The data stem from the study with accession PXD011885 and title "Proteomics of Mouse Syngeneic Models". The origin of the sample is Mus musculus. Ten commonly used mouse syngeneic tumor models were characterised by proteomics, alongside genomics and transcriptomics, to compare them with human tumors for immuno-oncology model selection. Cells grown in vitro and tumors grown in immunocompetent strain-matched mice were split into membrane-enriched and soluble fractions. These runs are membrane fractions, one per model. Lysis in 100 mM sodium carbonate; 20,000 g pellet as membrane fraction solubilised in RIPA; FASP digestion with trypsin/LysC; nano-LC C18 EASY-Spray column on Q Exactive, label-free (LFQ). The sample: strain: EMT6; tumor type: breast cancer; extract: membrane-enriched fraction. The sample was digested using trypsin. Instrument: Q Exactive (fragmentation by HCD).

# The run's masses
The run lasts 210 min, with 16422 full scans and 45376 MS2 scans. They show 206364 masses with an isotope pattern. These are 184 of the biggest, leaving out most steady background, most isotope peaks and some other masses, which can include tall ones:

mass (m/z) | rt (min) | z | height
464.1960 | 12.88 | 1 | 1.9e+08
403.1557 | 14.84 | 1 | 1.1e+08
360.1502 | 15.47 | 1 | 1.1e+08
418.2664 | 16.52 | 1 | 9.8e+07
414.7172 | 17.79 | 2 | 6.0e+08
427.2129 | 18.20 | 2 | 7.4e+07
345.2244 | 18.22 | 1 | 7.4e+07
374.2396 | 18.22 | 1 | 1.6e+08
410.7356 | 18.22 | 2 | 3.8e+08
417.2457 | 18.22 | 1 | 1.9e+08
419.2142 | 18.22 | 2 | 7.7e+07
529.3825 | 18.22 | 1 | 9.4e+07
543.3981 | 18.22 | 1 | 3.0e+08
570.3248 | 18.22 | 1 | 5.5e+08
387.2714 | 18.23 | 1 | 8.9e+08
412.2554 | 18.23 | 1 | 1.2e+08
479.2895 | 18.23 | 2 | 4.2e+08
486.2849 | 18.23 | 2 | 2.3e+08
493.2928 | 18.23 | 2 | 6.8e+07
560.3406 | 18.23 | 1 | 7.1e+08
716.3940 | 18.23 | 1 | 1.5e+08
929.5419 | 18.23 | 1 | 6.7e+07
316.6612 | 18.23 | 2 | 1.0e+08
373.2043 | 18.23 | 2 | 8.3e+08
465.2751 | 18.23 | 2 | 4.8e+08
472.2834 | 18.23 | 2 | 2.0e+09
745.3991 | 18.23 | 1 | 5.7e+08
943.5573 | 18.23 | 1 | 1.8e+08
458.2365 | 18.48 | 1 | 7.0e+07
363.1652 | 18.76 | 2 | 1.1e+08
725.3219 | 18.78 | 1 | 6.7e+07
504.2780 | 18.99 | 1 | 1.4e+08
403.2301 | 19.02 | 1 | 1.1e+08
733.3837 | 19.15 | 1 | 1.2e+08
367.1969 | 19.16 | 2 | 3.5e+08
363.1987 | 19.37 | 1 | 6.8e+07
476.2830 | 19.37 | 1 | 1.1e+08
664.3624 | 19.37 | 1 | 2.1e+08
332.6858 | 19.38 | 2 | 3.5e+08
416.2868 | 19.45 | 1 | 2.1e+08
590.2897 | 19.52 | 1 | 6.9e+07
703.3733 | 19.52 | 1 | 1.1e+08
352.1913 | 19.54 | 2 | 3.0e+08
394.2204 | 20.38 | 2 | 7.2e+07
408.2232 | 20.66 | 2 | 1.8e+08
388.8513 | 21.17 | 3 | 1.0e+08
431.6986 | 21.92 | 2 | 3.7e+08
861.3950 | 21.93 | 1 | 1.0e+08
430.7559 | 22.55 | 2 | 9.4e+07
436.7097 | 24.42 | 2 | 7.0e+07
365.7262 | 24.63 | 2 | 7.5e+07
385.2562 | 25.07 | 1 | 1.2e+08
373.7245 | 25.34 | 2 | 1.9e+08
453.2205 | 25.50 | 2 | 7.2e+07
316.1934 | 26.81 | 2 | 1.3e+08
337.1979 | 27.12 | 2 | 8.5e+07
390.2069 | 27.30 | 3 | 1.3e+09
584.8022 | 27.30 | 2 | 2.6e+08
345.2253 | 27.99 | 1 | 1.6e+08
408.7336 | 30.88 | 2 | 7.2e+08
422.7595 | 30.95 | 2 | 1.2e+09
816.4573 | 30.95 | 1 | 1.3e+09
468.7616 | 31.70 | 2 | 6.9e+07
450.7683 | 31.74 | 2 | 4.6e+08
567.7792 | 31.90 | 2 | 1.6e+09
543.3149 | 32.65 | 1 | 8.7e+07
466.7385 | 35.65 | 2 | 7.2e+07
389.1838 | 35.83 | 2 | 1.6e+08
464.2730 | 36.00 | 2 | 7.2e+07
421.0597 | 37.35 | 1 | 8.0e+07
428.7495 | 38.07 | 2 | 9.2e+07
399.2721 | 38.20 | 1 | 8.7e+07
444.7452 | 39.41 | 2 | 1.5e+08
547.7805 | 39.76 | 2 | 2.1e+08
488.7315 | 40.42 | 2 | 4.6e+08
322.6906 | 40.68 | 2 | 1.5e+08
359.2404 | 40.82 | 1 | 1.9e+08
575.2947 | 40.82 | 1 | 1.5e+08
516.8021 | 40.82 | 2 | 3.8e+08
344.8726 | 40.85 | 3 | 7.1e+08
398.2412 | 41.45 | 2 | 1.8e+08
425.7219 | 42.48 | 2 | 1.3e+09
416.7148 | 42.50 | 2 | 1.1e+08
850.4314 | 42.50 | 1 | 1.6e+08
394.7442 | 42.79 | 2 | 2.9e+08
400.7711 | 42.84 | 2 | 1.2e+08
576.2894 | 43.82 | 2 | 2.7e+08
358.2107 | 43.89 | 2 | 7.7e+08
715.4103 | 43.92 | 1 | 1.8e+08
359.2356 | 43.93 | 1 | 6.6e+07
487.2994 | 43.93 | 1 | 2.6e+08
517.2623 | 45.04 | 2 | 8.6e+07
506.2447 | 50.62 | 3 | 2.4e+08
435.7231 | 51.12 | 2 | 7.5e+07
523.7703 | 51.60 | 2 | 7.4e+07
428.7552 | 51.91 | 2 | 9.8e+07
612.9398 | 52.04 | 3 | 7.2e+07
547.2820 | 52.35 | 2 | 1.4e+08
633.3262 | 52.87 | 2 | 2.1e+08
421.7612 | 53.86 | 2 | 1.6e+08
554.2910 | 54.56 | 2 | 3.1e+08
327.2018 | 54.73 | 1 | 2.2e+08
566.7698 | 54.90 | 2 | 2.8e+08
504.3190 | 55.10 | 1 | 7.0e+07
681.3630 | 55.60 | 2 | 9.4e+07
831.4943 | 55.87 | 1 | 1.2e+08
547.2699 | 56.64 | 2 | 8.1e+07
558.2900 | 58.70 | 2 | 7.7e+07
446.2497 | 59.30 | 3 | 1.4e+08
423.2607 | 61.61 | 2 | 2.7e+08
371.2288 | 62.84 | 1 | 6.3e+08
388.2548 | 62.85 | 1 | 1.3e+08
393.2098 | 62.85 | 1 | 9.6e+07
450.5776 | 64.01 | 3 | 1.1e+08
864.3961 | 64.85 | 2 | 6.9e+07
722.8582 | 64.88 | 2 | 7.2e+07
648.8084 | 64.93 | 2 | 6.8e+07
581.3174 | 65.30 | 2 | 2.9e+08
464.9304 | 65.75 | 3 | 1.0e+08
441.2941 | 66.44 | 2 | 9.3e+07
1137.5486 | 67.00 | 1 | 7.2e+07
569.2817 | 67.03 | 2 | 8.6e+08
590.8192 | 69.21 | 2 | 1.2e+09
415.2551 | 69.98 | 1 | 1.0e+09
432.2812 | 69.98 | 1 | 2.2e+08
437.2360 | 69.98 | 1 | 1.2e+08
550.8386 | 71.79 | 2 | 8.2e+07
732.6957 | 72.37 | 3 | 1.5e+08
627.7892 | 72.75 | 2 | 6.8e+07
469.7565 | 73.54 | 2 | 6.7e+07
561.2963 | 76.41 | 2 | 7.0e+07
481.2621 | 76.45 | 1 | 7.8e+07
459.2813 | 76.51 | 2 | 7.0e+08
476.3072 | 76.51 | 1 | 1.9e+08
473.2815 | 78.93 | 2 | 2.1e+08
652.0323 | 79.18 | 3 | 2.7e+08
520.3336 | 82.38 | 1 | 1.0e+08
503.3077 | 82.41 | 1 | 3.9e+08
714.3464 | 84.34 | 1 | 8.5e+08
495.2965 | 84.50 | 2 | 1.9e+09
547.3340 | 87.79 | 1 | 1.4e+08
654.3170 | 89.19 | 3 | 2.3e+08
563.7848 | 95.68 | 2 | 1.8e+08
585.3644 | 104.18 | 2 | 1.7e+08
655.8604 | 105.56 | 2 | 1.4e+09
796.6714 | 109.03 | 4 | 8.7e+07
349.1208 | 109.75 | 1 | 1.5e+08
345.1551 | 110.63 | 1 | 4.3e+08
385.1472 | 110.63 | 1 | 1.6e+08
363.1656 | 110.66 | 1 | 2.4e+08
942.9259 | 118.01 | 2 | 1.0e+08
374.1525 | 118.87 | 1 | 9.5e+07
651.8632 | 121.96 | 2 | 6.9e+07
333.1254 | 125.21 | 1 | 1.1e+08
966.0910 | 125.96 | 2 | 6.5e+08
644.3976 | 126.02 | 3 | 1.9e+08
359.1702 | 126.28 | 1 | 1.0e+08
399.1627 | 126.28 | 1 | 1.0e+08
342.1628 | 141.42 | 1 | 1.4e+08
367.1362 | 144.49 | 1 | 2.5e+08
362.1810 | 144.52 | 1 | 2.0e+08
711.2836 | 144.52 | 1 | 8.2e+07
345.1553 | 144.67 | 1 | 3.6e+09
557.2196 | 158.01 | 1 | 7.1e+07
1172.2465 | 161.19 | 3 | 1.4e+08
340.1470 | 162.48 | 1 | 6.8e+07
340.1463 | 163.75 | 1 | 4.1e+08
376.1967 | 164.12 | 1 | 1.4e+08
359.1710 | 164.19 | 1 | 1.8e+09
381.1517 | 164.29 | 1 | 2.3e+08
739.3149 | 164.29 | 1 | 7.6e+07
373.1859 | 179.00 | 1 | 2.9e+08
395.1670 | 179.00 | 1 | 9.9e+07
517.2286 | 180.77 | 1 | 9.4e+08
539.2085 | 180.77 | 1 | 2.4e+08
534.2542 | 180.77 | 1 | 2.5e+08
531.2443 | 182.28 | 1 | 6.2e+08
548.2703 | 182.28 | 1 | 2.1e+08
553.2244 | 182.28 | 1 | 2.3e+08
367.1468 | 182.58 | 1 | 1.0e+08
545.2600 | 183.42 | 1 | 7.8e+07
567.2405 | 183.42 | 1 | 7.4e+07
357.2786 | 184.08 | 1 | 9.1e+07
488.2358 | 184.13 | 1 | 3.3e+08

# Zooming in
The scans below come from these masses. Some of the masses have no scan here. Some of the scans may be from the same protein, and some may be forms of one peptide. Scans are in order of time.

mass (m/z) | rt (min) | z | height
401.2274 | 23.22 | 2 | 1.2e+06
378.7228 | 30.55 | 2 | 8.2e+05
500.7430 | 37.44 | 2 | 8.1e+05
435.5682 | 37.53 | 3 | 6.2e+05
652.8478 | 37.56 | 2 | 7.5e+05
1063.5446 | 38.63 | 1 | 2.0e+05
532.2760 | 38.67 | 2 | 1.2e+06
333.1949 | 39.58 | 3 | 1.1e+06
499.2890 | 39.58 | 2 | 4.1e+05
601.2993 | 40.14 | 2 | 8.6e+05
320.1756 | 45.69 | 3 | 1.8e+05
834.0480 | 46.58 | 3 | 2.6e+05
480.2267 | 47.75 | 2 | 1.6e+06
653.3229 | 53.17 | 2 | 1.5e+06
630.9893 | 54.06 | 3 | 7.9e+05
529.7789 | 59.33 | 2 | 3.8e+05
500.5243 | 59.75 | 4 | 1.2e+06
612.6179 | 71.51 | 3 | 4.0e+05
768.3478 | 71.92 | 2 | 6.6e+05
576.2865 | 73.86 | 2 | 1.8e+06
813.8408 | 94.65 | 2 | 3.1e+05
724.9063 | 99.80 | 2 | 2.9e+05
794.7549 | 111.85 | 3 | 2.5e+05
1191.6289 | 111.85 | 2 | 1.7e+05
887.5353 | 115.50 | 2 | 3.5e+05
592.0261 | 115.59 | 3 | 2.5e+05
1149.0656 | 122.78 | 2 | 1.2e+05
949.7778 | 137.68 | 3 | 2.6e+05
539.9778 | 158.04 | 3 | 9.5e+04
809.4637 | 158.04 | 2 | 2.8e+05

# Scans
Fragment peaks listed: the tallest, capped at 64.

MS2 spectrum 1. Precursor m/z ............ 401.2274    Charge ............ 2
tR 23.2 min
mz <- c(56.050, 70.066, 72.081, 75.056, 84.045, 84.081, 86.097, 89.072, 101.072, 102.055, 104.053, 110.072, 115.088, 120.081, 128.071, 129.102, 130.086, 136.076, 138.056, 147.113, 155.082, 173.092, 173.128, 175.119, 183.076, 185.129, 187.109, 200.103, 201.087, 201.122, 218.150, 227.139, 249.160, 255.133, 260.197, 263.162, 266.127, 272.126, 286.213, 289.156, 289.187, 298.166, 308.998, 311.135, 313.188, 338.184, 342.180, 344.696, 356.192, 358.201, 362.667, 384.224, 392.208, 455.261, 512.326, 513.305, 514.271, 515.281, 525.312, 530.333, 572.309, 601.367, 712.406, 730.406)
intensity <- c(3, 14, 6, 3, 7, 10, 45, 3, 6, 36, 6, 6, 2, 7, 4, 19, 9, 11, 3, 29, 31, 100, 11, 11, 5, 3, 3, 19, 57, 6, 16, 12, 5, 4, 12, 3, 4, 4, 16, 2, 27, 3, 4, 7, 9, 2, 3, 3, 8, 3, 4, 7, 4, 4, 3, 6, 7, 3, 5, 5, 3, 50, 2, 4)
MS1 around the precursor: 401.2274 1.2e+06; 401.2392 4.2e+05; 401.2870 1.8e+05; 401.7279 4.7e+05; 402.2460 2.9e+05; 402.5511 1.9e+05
Best hit: AEAQIAAK [secure, 99%]
Peak identities: {"173.092": "a2", "201.087": "b2", "601.367": "y6", "86.097": "immonium L/I", "102.055": "immonium E", "147.113": "y1", "289.187": "y3", "129.102": "y1-18", "200.103": "internal-AQ", "218.150": "y2", "84.081": "immonium K-17", "130.086": "y1-17", "313.188": "internal-AQI", "84.045": "immonium E-18", "384.224": "internal-AQIA", "513.305": "y5-17", "101.072": "immonium Q", "201.122": "y2-17", "183.076": "b2-18", "530.333": "y5", "730.406": "y7", "272.126": "b3", "185.129": "internal-IA", "712.406": "y7-18"}

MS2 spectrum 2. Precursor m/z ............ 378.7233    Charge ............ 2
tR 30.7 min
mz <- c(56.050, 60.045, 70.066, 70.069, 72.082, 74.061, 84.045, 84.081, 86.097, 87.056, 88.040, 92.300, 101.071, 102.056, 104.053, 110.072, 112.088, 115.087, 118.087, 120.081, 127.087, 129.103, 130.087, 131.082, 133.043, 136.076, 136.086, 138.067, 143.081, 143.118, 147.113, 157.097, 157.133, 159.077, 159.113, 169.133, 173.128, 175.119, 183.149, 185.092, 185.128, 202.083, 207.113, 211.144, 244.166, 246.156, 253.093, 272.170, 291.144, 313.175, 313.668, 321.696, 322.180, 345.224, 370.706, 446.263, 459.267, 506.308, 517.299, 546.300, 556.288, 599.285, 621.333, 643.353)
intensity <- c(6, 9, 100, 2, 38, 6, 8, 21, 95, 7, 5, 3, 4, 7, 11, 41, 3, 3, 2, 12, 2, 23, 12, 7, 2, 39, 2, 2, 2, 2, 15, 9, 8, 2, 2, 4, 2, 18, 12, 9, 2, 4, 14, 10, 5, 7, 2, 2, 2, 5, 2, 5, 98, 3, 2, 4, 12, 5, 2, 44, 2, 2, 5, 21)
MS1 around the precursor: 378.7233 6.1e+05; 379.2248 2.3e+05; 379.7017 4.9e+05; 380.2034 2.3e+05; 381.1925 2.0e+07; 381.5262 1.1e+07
Best hit: LPSNVAR [secure, 99%]
Peak identities: {"70.066": "immonium P", "322.180": "y6(2+)", "86.097": "immonium L/I", "546.300": "y5", "72.082": "immonium V", "643.353": "y6", "175.119": "y1", "459.267": "y4", "183.149": "a2", "211.144": "b2", "157.097": "internal-PS-28", "60.045": "immonium S", "185.092": "internal-PS", "246.156": "y2", "87.056": "immonium N", "313.175": "y6-18(2+)", "202.083": "internal-SN", "345.224": "y3", "112.088": "immonium R-17", "313.668": "y6-17(2+)"}

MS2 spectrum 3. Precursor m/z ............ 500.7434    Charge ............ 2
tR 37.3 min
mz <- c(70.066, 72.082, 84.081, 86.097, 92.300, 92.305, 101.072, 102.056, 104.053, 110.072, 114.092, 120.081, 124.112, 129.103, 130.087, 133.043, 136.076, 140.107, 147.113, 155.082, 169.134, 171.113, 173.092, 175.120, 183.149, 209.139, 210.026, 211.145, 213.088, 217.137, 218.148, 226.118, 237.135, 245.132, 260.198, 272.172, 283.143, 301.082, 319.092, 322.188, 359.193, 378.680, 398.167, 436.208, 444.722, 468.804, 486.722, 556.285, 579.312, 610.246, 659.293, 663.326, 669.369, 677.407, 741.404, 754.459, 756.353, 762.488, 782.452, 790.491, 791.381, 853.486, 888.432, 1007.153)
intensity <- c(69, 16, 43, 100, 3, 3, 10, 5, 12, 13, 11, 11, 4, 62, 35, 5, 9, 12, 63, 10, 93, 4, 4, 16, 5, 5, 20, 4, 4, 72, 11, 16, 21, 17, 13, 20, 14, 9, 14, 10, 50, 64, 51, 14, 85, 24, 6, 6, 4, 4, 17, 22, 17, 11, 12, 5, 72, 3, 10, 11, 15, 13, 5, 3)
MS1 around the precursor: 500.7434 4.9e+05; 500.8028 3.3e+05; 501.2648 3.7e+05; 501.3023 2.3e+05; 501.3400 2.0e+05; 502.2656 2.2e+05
Best hit: LMPGQDPDK [secure, 98%]
Peak identities: {"86.097": "immonium L/I", "756.353": "y7", "217.137": "a2", "70.066": "immonium P", "378.680": "y7(2+)", "147.113": "y1", "129.103": "y1-18", "398.167": "internal-PGQD", "359.193": "y3", "84.081": "immonium K-17", "130.087": "y1-17", "245.132": "b2", "659.293": "y6", "283.143": "internal-PGQ", "104.053": "immonium M", "155.082": "internal-PG", "101.072": "immonium Q", "610.246": "internal-PGQDPD", "213.088": "internal-DP"}

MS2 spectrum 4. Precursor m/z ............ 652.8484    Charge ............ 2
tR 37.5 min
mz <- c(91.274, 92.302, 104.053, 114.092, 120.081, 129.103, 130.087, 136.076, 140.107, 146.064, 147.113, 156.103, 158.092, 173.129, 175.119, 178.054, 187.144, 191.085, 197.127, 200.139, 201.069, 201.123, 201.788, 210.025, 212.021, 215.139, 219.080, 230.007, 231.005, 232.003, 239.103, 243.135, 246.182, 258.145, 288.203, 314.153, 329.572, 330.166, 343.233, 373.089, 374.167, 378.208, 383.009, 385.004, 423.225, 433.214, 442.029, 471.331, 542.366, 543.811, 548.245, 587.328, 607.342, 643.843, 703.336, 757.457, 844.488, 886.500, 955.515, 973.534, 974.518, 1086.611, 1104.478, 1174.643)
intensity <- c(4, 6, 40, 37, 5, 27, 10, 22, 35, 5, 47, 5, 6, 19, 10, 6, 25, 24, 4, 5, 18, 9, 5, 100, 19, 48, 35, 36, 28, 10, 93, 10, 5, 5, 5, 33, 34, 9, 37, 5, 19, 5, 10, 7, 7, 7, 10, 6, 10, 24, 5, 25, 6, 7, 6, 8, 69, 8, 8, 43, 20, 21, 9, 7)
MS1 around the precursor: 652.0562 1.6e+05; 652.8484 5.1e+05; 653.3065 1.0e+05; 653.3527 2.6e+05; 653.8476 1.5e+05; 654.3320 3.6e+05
Best hit: MSLESSQAKPVK [secure, 99%]
Peak identities: {"844.488": "y8", "147.113": "y1", "973.534": "y9", "104.053": "immonium M", "343.233": "y3", "219.080": "b2", "314.153": "b3-18", "129.103": "y1-18", "587.328": "y11(2+)", "191.085": "a2", "543.811": "y10(2+)", "1086.611": "y10", "374.167": "internal-SSQA", "201.069": "b2-18", "542.366": "y5", "130.087": "y1-17", "330.166": "internal-SLE", "955.515": "y9-18", "757.457": "y7", "643.843": "p-18(2+)", "471.331": "y4", "246.182": "y2"}

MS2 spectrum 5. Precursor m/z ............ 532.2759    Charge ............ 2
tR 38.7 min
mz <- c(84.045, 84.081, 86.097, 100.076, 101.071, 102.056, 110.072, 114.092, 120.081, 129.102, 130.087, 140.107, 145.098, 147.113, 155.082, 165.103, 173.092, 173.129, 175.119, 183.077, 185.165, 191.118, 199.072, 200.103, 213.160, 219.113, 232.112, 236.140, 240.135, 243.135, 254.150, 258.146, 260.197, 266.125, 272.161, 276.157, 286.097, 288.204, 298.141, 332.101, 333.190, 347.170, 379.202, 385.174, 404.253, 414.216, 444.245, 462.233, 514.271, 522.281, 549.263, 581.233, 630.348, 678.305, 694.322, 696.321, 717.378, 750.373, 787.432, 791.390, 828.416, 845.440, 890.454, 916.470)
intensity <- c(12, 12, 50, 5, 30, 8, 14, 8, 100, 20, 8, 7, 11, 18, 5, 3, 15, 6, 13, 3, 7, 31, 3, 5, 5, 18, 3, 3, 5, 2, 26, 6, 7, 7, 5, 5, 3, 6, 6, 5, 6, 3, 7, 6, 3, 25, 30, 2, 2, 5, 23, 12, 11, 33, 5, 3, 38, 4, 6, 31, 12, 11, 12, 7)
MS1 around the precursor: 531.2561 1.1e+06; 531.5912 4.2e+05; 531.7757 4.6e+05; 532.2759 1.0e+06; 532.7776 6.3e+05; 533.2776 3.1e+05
Best hit: FAQSVSPAEK [secure, 99%]
Peak identities: {"120.081": "immonium F", "717.378": "y7", "191.118": "a2", "101.071": "immonium Q", "444.245": "y4", "414.216": "y8-18(2+)", "129.102": "y1-18", "219.113": "b2", "147.113": "y1", "84.045": "immonium E-18", "84.081": "immonium K-17", "828.416": "y8-17", "630.348": "y6", "845.440": "y8", "130.087": "y1-17", "102.056": "immonium E", "916.470": "y9", "385.174": "internal-SPAE", "258.146": "y2-18", "298.141": "internal-PAE", "200.103": "internal-AQ", "276.157": "y2", "347.170": "b3"}

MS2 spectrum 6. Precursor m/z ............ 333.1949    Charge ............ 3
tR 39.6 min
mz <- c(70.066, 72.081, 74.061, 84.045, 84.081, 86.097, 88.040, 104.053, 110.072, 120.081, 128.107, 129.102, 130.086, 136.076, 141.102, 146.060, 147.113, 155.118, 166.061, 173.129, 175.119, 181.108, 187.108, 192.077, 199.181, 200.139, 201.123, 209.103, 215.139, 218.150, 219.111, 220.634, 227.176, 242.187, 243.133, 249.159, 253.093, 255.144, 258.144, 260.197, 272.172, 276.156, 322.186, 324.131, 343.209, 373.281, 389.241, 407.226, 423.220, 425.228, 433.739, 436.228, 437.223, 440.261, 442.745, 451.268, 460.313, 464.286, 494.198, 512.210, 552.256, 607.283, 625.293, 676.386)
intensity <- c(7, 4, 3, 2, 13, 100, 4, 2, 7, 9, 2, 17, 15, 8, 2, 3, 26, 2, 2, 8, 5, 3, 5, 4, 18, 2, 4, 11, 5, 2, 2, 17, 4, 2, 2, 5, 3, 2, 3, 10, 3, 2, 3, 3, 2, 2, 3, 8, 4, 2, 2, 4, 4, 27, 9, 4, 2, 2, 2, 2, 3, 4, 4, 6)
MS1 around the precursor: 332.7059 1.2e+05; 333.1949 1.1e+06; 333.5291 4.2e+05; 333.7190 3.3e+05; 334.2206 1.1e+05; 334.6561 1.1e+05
Best hit: LAHDTSILK [secure, 99%]
Peak identities: {"86.097": "immonium L/I", "147.113": "y1", "199.181": "internal-IL-28", "129.102": "y1-18", "130.086": "y1-17", "84.081": "immonium K-17", "209.103": "internal-AH", "260.197": "y2", "442.745": "y8(2+)", "173.129": "internal-SI-28", "407.226": "y7(2+)", "110.072": "immonium H", "676.386": "y6", "625.293": "b6", "227.176": "internal-IL", "201.123": "internal-SI", "607.283": "b6-18", "88.040": "immonium D", "253.093": "internal-HD", "181.108": "internal-AH-28", "324.131": "internal-AHD", "322.186": "b3", "74.061": "y1(2+)", "460.313": "y4", "433.739": "y8-18(2+)", "219.111": "b4(2+)", "373.281": "y3", "242.187": "y2-18"}

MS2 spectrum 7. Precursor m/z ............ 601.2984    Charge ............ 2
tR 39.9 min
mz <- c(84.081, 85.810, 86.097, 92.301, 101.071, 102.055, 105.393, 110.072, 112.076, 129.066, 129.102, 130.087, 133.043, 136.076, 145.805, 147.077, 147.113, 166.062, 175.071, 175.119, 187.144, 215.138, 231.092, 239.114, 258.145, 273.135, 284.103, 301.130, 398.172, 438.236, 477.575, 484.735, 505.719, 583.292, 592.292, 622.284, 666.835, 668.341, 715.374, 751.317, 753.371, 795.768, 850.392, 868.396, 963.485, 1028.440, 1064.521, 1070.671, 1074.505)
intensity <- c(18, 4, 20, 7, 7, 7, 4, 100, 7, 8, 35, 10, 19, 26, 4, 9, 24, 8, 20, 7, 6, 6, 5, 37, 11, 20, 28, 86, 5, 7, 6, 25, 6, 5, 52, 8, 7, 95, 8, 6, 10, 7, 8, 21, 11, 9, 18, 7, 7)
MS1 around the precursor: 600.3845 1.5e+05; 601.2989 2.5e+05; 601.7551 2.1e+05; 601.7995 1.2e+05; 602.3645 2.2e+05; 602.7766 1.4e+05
Best hit: HTLVETMNEK [secure, 99%]
Peak identities: {"110.072": "immonium H", "592.292": "p-18(2+)", "239.114": "b2", "129.102": "y1-18", "147.113": "y1", "86.097": "immonium L/I", "84.081": "immonium K-17", "1064.521": "y9", "963.485": "y8", "258.145": "y2-18", "130.087": "y1-17", "850.392": "y7", "622.284": "y5", "102.055": "immonium E", "751.317": "y6"}

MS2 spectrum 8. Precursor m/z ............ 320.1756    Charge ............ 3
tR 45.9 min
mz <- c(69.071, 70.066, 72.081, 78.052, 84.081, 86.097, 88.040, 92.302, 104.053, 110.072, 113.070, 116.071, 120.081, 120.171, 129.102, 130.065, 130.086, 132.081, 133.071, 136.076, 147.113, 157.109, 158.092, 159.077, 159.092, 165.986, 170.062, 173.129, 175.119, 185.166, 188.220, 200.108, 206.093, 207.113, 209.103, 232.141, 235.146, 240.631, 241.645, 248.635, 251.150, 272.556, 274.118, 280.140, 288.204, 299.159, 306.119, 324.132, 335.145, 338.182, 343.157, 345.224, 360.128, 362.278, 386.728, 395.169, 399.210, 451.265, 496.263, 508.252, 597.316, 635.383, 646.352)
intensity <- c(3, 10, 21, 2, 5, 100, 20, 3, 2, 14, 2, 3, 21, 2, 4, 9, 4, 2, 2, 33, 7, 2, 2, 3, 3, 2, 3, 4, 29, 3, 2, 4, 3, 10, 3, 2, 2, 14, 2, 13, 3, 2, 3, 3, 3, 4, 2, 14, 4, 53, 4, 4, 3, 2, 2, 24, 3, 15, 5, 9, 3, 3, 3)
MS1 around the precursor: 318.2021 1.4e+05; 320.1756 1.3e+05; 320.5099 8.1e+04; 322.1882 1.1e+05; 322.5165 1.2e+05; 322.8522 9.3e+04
Best hit: DAHALIYR [secure, 99%]
Peak identities: {"86.097": "immonium L/I", "338.182": "y2", "136.076": "immonium Y", "175.119": "y1", "395.169": "b4", "88.040": "a1", "451.265": "y3", "110.072": "immonium H", "324.132": "b3", "508.252": "b5", "209.103": "internal-AH", "159.077": "a2", "280.140": "internal-AHA", "635.383": "y5", "386.728": "y6(2+)", "306.119": "b3-18", "158.092": "y1-17", "157.109": "y1-18"}

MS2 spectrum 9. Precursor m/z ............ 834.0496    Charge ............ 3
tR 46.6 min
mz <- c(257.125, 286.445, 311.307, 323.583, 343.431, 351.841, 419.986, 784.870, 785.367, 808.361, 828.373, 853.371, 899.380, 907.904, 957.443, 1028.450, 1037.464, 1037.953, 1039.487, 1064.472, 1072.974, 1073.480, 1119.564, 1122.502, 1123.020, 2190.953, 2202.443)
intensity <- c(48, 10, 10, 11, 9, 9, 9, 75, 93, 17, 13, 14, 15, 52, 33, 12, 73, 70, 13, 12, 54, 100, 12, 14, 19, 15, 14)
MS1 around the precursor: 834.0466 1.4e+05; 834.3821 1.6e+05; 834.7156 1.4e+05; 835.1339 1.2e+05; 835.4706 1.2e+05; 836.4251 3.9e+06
Best hit: AGQVAC(+57.02)VAQGSGHTHSVGTIC(+57.02)C(+57.02)SR [probable, 90%]
Peak identities: {"1073.480": "y20(2+)+i", "1037.464": "y19(2+)", "1072.974": "y20(2+)", "907.904": "y17(2+)", "257.125": "b3", "957.443": "y18(2+)", "808.361": "y15(2+)", "899.380": "y17-17(2+)", "1122.502": "y21(2+)", "853.371": "y7", "828.373": "p-17(3+)", "1028.450": "y19-18(2+)", "1064.472": "y20-17(2+)"}

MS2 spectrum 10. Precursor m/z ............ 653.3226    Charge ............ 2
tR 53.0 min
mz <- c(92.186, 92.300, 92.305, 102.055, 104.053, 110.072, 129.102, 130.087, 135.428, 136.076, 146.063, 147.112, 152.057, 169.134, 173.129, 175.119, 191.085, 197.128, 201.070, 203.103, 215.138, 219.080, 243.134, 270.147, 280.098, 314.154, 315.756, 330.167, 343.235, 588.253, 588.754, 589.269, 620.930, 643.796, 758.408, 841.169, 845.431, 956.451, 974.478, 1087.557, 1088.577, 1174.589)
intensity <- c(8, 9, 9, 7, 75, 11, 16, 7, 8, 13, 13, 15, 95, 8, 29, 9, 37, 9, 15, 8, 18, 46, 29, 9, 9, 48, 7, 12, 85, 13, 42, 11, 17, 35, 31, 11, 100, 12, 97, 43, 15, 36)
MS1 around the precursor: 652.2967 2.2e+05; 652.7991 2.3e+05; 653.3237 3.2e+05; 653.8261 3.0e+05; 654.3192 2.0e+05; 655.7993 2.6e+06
Best hit: MSLESSQAEPVK [secure, 99%]
Peak identities: {"845.431": "y8", "974.478": "y9", "343.235": "y3", "104.053": "immonium M", "314.154": "b3-18", "219.080": "b2", "1087.557": "y10", "191.085": "a2", "1174.589": "y11", "758.408": "y7", "243.134": "internal-LE", "215.138": "internal-LE-28", "129.102": "y1-18", "201.070": "b2-18", "147.112": "y1", "330.167": "internal-SLE", "956.451": "y9-18", "197.128": "internal-PV", "169.134": "internal-PV-28", "130.087": "y1-17", "102.055": "immonium E"}

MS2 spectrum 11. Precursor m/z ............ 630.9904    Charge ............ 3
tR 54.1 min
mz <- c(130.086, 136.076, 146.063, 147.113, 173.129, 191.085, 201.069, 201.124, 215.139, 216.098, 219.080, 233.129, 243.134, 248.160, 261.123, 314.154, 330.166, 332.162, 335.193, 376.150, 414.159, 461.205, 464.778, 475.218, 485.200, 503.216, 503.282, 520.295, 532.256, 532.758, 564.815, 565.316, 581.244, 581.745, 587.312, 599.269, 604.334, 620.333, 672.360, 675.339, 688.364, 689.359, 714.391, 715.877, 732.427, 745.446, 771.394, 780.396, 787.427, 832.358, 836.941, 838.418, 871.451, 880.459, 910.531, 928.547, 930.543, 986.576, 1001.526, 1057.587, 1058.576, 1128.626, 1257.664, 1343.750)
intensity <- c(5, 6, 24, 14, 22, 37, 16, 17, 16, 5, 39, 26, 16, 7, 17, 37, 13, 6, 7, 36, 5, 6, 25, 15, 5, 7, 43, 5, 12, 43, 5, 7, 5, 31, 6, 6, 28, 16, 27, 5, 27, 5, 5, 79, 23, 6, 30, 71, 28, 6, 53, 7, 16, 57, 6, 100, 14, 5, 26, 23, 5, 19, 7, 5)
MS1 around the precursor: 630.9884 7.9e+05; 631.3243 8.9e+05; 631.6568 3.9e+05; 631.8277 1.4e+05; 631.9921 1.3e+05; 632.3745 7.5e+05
Against scan 10, the neutral mass is about 585.32 Da heavier. The peaks in common include scan 10's b2 and y1. Shifted by that mass: scan 10's y3 to 928.547 (y9 here).
Best hit: MSLESSQAEPVKTPASTK [secure, 99%]
Peak identities: {"928.547": "y9", "715.877": "y14(2+)", "780.396": "y15(2+)", "880.459": "y17(2+)", "836.941": "y16(2+)", "503.282": "y5", "219.080": "b2", "314.154": "b3-18", "191.085": "a2", "771.394": "y15-18(2+)", "604.334": "y6", "672.360": "y13(2+)", "464.778": "y9(2+)", "732.427": "y7", "1057.587": "y10", "173.129": "internal-SL-28", "1128.626": "y11", "201.124": "internal-SL", "201.069": "b2-18", "871.451": "y17-18(2+)", "215.139": "internal-LE-28", "243.134": "internal-LE", "620.333": "y12-17(2+)", "147.113": "y1", "330.166": "internal-SLE", "248.160": "y2", "565.316": "y11(2+)+i", "335.193": "y3", "332.162": "b3", "910.531": "y9-18", "587.312": "y6-17", "461.205": "b4", "564.815": "y11(2+)", "216.098": "internal-SQ", "520.295": "y10-18(2+)", "130.086": "y1-17"}

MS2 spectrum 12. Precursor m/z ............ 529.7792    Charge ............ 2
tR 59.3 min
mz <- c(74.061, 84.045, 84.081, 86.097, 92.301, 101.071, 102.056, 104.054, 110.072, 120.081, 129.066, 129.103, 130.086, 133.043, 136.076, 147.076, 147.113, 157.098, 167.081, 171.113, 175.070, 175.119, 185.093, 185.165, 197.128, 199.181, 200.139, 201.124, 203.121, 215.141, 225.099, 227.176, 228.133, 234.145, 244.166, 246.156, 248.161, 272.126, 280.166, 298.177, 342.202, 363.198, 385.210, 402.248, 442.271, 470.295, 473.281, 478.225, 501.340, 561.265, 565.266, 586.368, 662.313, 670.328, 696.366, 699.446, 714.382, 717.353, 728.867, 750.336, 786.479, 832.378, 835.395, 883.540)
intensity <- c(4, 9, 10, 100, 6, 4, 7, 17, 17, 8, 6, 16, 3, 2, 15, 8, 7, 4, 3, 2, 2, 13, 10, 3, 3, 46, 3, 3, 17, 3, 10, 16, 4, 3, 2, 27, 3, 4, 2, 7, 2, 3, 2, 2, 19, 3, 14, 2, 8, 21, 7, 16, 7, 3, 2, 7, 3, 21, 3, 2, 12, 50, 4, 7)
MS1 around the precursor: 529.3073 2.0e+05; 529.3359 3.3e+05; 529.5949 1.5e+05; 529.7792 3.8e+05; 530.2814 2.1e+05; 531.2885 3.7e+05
Best hit: LLDGVAEDAR [secure, 98%]
Peak identities: {"86.097": "immonium L/I", "832.378": "y8", "199.181": "a2", "246.156": "y2", "717.353": "y7", "561.265": "y5", "129.103": "internal-GV-28", "227.176": "b2", "175.119": "y1", "84.045": "immonium E-18", "102.056": "immonium E", "272.126": "internal-DGV", "228.133": "internal-GVA", "157.098": "internal-GV", "342.202": "b3", "171.113": "internal-VA", "385.210": "internal-LDGV"}

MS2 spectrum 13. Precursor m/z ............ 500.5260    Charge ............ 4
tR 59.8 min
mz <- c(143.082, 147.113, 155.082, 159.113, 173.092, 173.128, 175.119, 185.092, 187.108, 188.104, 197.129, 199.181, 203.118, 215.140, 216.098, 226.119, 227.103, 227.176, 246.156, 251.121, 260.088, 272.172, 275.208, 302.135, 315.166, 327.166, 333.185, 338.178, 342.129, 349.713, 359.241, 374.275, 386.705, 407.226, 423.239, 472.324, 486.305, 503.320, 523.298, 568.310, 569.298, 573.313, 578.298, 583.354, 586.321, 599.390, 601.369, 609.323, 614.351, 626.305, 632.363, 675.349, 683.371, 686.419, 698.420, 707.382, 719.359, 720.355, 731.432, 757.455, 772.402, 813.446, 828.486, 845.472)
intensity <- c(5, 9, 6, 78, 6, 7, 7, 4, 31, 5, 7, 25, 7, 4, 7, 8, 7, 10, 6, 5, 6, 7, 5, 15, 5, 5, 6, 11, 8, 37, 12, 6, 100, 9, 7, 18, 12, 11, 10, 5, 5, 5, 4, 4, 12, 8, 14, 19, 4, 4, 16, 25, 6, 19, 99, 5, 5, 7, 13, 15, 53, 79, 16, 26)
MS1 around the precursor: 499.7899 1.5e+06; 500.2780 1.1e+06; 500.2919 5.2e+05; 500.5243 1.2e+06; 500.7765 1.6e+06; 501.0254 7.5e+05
Best hit: NTLKEPVGDSINVEEVKK [secure, 99%]
Peak identities: {"845.472": "y7", "609.323": "y11(2+)", "632.363": "y5", "731.432": "y6", "586.321": "b5", "503.320": "y4", "523.298": "y9(2+)", "147.113": "y1", "216.098": "b2", "423.239": "y7(2+)", "683.371": "b6", "333.185": "b6-18(2+)", "260.088": "internal-GDS", "374.275": "y3", "275.208": "y2", "188.104": "a2", "568.310": "b5-18", "569.298": "b5-17", "707.382": "y13(2+)", "614.351": "y5-18"}
Apparently also in the isolation window: ATAASLTIPR [z=2] - b2 173.092, y1 175.119, y2 272.172, b4 315.166, y4 486.305, y5 599.390, y6 686.419, y7 757.455

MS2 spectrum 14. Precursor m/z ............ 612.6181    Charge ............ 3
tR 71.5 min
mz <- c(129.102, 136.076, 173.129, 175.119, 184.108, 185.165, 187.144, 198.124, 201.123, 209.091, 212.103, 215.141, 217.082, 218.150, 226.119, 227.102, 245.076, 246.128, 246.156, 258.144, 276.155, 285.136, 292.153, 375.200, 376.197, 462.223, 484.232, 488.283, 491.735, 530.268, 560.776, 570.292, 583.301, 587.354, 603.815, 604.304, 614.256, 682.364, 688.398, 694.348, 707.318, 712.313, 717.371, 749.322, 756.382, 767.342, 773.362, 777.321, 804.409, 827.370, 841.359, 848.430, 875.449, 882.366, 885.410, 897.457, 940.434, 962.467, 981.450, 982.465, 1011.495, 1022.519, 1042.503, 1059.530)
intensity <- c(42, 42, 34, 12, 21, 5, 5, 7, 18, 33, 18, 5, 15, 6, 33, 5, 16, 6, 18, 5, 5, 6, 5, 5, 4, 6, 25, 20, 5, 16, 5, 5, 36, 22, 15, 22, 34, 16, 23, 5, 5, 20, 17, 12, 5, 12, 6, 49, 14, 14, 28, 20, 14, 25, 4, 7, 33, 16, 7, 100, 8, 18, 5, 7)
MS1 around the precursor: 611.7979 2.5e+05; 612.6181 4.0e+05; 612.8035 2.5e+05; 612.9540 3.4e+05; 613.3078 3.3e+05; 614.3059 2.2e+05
Best hit: HFEEAYPNC(+57.02)TVLEAR [secure, 99%]
Peak identities: {"777.321": "b6", "136.076": "immonium Y", "614.256": "b5", "688.398": "y6", "587.354": "y5", "848.430": "y7", "488.283": "y4", "246.156": "y2", "530.268": "y9(2+)", "962.467": "y8", "175.119": "y1", "749.322": "a6", "1059.530": "y9", "285.136": "b2", "1042.503": "y9-17", "375.200": "y3"}

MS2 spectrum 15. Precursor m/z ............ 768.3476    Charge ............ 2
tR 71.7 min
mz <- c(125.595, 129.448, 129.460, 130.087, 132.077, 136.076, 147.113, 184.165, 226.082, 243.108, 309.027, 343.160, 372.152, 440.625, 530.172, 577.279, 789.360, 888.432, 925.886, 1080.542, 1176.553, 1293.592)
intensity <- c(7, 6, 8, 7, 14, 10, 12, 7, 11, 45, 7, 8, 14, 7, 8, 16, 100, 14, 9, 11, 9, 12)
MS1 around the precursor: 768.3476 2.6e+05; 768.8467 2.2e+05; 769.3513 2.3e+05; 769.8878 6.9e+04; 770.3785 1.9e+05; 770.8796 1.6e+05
Best hit: NQEEFVPDSDDIK [secure, 99%]
Peak identities: {"789.360": "y7", "243.108": "b2", "577.279": "y5", "888.432": "y8", "372.152": "b3", "147.113": "y1", "1293.592": "y11", "226.082": "b2-17", "530.172": "internal-PDSDD", "130.087": "y1-17"}

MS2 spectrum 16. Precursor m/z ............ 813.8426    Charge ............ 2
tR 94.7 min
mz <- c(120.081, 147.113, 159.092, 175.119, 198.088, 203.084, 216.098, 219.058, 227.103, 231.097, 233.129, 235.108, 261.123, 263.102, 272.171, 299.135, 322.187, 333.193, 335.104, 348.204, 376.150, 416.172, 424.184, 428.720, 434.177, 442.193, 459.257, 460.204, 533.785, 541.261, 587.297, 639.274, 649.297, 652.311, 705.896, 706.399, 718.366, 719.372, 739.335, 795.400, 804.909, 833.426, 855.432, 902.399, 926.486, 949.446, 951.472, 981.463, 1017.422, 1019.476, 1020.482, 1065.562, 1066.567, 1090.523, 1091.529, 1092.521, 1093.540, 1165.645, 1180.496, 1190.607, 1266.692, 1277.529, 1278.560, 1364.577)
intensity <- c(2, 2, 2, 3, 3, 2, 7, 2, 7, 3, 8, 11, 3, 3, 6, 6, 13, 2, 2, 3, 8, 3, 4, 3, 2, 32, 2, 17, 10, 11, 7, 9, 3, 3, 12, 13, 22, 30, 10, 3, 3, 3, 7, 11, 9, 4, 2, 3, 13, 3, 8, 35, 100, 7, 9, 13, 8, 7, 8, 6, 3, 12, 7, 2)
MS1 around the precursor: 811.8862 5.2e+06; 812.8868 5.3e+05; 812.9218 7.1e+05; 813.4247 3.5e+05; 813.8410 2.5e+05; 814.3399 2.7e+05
Best hit: DFSPYDYSQSDFR [secure, 99%]
Peak identities: {"322.187": "y2", "1017.422": "y8", "1277.529": "y10", "235.108": "a2", "902.399": "y7", "739.335": "y6", "639.274": "y10(2+)", "1180.496": "y9", "263.102": "b2", "175.119": "y1", "652.311": "y5", "120.081": "immonium F", "1364.577": "y11"}

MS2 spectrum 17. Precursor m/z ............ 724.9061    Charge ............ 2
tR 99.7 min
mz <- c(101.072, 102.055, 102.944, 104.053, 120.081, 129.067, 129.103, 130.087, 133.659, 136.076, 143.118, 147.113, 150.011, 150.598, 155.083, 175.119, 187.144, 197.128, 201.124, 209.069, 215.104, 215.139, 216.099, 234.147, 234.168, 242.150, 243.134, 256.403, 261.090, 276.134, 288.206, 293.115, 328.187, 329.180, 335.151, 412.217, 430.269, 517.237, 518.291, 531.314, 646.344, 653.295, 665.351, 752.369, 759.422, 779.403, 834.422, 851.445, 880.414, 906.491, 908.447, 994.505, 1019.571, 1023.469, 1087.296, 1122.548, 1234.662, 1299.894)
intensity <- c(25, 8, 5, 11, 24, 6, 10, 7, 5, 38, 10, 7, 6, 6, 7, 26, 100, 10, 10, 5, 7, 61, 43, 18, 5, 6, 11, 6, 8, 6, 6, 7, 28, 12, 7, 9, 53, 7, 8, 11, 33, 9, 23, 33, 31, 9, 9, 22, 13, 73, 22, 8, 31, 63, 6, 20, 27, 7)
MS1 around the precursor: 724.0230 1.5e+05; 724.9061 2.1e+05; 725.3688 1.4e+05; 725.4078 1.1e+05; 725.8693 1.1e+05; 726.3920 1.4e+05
Best hit: TLSQLFIDTPVSK [secure, 99%]
Peak identities: {"187.144": "a2", "906.491": "y8", "215.139": "b2", "430.269": "y4", "216.099": "internal-SQ", "646.344": "y6", "1019.571": "y9", "759.422": "y7", "1234.662": "y11", "101.072": "immonium Q", "120.081": "immonium F", "234.147": "y2", "329.180": "internal-LSQ", "531.314": "y5", "129.103": "y1-18", "197.128": "b2-18", "201.124": "internal-LS", "412.217": "b4-18", "147.113": "y1", "130.087": "y1-17", "242.150": "internal-QL"}

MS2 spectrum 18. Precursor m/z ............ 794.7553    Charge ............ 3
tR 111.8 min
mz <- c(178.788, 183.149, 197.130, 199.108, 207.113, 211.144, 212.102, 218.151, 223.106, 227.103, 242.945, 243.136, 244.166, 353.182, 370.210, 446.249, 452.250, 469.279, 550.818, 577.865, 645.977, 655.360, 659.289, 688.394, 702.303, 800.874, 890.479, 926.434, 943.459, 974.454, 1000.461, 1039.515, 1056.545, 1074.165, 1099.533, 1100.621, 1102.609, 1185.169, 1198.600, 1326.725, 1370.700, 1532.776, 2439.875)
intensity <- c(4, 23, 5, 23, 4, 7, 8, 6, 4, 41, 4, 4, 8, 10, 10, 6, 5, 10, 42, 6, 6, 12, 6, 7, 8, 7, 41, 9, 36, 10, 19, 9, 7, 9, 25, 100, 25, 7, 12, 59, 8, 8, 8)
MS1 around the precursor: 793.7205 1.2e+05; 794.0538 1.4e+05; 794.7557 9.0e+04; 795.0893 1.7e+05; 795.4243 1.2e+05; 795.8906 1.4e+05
Best hit: QLQVTNSGDIPEPITTEILGEK [probable, 90%]
Peak identities: {"1100.621": "y10", "1326.725": "y12", "550.818": "y10(2+)", "227.103": "internal-PE", "890.479": "y8", "943.459": "b9", "199.108": "internal-PE-28", "183.149": "internal-IP-28", "655.360": "y12-17(2+)", "370.210": "b3", "353.182": "b3-17", "469.279": "b4", "1039.515": "b10-17", "926.434": "b9-17", "211.144": "internal-IP", "688.394": "y6", "1056.545": "b10", "452.250": "b4-17", "243.136": "internal-EI"}

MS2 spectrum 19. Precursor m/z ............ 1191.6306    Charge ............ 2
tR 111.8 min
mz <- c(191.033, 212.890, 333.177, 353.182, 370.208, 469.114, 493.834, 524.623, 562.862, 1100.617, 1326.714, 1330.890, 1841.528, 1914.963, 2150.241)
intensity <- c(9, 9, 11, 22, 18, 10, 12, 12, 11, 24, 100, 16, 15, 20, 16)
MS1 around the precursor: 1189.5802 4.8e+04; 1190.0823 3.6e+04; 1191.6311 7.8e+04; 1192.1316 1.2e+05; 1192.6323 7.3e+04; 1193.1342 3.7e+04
Same neutral mass as scan 18, at another charge and at about the same time. Shared peaks include scan 18's b3, y10 and y12.
Best hit: QLQVTNSGDIPEPITTEILGEK [uncertain, 60%]
Peak identities: {"1326.714": "y12", "1100.617": "y10", "353.182": "b3-17", "370.208": "b3", "333.177": "y3"}

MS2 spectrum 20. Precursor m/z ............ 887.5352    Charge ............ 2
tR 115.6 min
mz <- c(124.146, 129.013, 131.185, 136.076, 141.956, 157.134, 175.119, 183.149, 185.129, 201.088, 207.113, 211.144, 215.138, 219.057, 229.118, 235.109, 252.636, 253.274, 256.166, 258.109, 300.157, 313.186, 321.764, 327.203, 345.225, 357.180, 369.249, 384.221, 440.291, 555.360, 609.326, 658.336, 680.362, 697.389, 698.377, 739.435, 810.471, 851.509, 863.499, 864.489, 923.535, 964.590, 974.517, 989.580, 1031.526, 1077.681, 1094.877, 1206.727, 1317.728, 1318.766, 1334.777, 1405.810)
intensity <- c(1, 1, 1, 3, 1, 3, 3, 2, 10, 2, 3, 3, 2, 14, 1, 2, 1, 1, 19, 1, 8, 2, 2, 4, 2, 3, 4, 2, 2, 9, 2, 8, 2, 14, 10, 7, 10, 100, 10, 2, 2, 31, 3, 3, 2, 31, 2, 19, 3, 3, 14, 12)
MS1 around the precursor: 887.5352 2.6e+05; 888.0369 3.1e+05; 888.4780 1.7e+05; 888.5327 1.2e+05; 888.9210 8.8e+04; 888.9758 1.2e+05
Best hit: ALALAQEILPQAPIAVR [secure, 99%]
Peak identities: {"851.509": "y8", "1077.681": "y10", "964.590": "y9", "256.166": "b3", "1206.727": "y11", "697.389": "b7", "1334.777": "y12", "1405.810": "y13", "185.129": "b2", "810.471": "b8", "555.360": "y5", "369.249": "b4", "211.144": "internal-LP", "157.134": "a2", "175.119": "y1", "183.149": "internal-LP-28", "680.362": "b7-17", "345.225": "y3", "384.221": "internal-ALAQ", "440.291": "b5", "313.186": "internal-LAQ", "258.109": "internal-QE"}

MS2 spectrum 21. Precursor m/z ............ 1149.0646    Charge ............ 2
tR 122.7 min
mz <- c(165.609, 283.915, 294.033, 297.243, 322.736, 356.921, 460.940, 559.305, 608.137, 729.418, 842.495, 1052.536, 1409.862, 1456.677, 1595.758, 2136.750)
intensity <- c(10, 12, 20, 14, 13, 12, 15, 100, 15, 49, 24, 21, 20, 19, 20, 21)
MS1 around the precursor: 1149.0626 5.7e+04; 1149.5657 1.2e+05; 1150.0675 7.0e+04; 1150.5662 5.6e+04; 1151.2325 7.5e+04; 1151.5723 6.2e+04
Best hit: ILSPEYC(+57.02)WDYQIGLPSDIK [uncertain, 60%]
Peak identities: {"559.305": "y5", "729.418": "y7", "842.495": "y8"}

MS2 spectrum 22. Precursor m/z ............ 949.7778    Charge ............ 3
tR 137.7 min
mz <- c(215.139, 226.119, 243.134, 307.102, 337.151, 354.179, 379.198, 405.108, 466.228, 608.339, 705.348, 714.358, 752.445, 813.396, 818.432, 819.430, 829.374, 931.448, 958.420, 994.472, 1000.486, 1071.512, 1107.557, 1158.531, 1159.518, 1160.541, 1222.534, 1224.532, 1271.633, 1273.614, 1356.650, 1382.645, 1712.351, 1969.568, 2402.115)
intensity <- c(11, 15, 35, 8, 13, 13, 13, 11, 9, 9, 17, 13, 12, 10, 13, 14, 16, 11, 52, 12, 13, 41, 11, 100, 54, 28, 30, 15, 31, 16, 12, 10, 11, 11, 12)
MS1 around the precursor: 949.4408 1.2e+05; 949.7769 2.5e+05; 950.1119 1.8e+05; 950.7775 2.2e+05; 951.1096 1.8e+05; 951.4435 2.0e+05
Best hit: LELADYLC(+57.02)EDPQQLSLEDTFSTMK at M+1 [probable, 85%]; alternatively LELADYLC(+57.02)EDPQ(+0.98)QLSLEDTFSTMK [outside chance, 5%]; alternatively LELADYLC(+57.02)EDPQQ(+0.98)LSLEDTFSTMK [outside chance, 5%]
Peak identities under the best match: {"1158.531": "y10", "958.420": "y8", "1071.512": "y9", "243.134": "b2", "1271.633": "y11", "1222.534": "b10", "705.348": "b6", "829.374": "y7", "226.119": "internal-PQ", "819.430": "b7+i", "354.179": "internal-PQQ", "818.432": "b7", "714.358": "y6", "379.198": "y3", "215.139": "a2", "405.108": "internal-C(+57.02)ED", "1382.645": "y12-17", "466.228": "y4"}

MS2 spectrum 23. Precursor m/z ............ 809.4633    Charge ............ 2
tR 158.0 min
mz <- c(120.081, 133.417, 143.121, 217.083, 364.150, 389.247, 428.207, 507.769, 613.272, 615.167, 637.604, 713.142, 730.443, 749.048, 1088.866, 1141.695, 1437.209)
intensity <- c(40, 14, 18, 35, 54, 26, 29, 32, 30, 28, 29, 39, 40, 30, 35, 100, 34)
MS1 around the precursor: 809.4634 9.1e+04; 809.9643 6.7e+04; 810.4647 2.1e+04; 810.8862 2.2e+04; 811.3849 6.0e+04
Best hit: SEFIGLQLLDILTR [probable, 90%]
Peak identities: {"1141.695": "y10", "364.150": "b3", "120.081": "immonium F", "730.443": "y6", "217.083": "b2", "389.247": "y3"}

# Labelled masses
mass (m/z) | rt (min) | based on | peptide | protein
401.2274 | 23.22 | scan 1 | AEAQIAAK | Got2
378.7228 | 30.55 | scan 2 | LPSNVAR | Inf2
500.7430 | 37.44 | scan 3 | LMPGQDPDK | Fkbp10
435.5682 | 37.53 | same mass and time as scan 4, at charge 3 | MSLESSQAKPVK | Mki67
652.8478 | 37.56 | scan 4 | MSLESSQAKPVK | Mki67
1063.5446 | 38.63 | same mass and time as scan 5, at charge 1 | FAQSVSPAEK | Fscn1
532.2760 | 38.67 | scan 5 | FAQSVSPAEK | Fscn1
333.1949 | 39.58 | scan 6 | LAHDTSILK | Mki67
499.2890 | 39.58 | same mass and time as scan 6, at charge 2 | LAHDTSILK | Mki67
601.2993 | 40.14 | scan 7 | HTLVETMNEK | Mki67
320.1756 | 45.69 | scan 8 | DAHALIYR | Mrpl39
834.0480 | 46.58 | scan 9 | AGQVAC(+57.02)VAQGSGHTHSVGTIC(+57.02)C(+57.02)SR | Tbl3
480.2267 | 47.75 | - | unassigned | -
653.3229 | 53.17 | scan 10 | MSLESSQAEPVK | Mki67
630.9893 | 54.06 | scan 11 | MSLESSQAEPVKTPASTK | Mki67
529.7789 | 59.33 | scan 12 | LLDGVAEDAR | Pkd2
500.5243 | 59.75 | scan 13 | NTLKEPVGDSINVEEVKK | Mki67
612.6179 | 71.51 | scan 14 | HFEEAYPNC(+57.02)TVLEAR | Tmem63b
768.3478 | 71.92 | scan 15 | NQEEFVPDSDDIK | Inf2
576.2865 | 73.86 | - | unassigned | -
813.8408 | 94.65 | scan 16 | DFSPYDYSQSDFR | Exosc10
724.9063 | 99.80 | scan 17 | TLSQLFIDTPVSK | Pkd2
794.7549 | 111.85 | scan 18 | QLQVTNSGDIPEPITTEILGEK | Mki67
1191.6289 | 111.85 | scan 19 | QLQVTNSGDIPEPITTEILGEK (uncertain) | Mki67, if the peptide is right
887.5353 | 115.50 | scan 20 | ALALAQEILPQAPIAVR | Echdc2
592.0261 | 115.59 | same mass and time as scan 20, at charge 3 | ALALAQEILPQAPIAVR | Echdc2
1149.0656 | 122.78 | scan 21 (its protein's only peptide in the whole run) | ILSPEYC(+57.02)WDYQIGLPSDIK (uncertain) | Ggta1, if the peptide is right (rests on one peptide)
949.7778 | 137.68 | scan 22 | LELADYLC(+57.02)EDPQQLSLEDTFSTMK at M+1 | Inf2
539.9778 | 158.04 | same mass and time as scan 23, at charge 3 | SEFIGLQLLDILTR | Inf2
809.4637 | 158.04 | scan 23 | SEFIGLQLLDILTR | Inf2

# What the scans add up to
- Scans 2, 15, 22 and 23: 4 peptides of Inverted formin-2 (Inf2, Q0GNC1). These scans cover residues 219-232, 607-613, 924-947 and 1253-1265 of its 1273 residues.
- Scans 4, 6, 7, 10, 11, 13 and 18: 7 peptides of Proliferation marker protein Ki-67 (Mki67, E9PVX6). These scans cover residues 727-748, 822-831, 1351-1368, 2178-2189, 2691-2708 and 2877-2885 of its 3177 residues. Scan 19 may belong here too.
- Scans 12 and 17: 2 peptides of Polycystin-2 (Pkd2, O35245). These scans cover residues 250-262 and 882-891 of its 966 residues.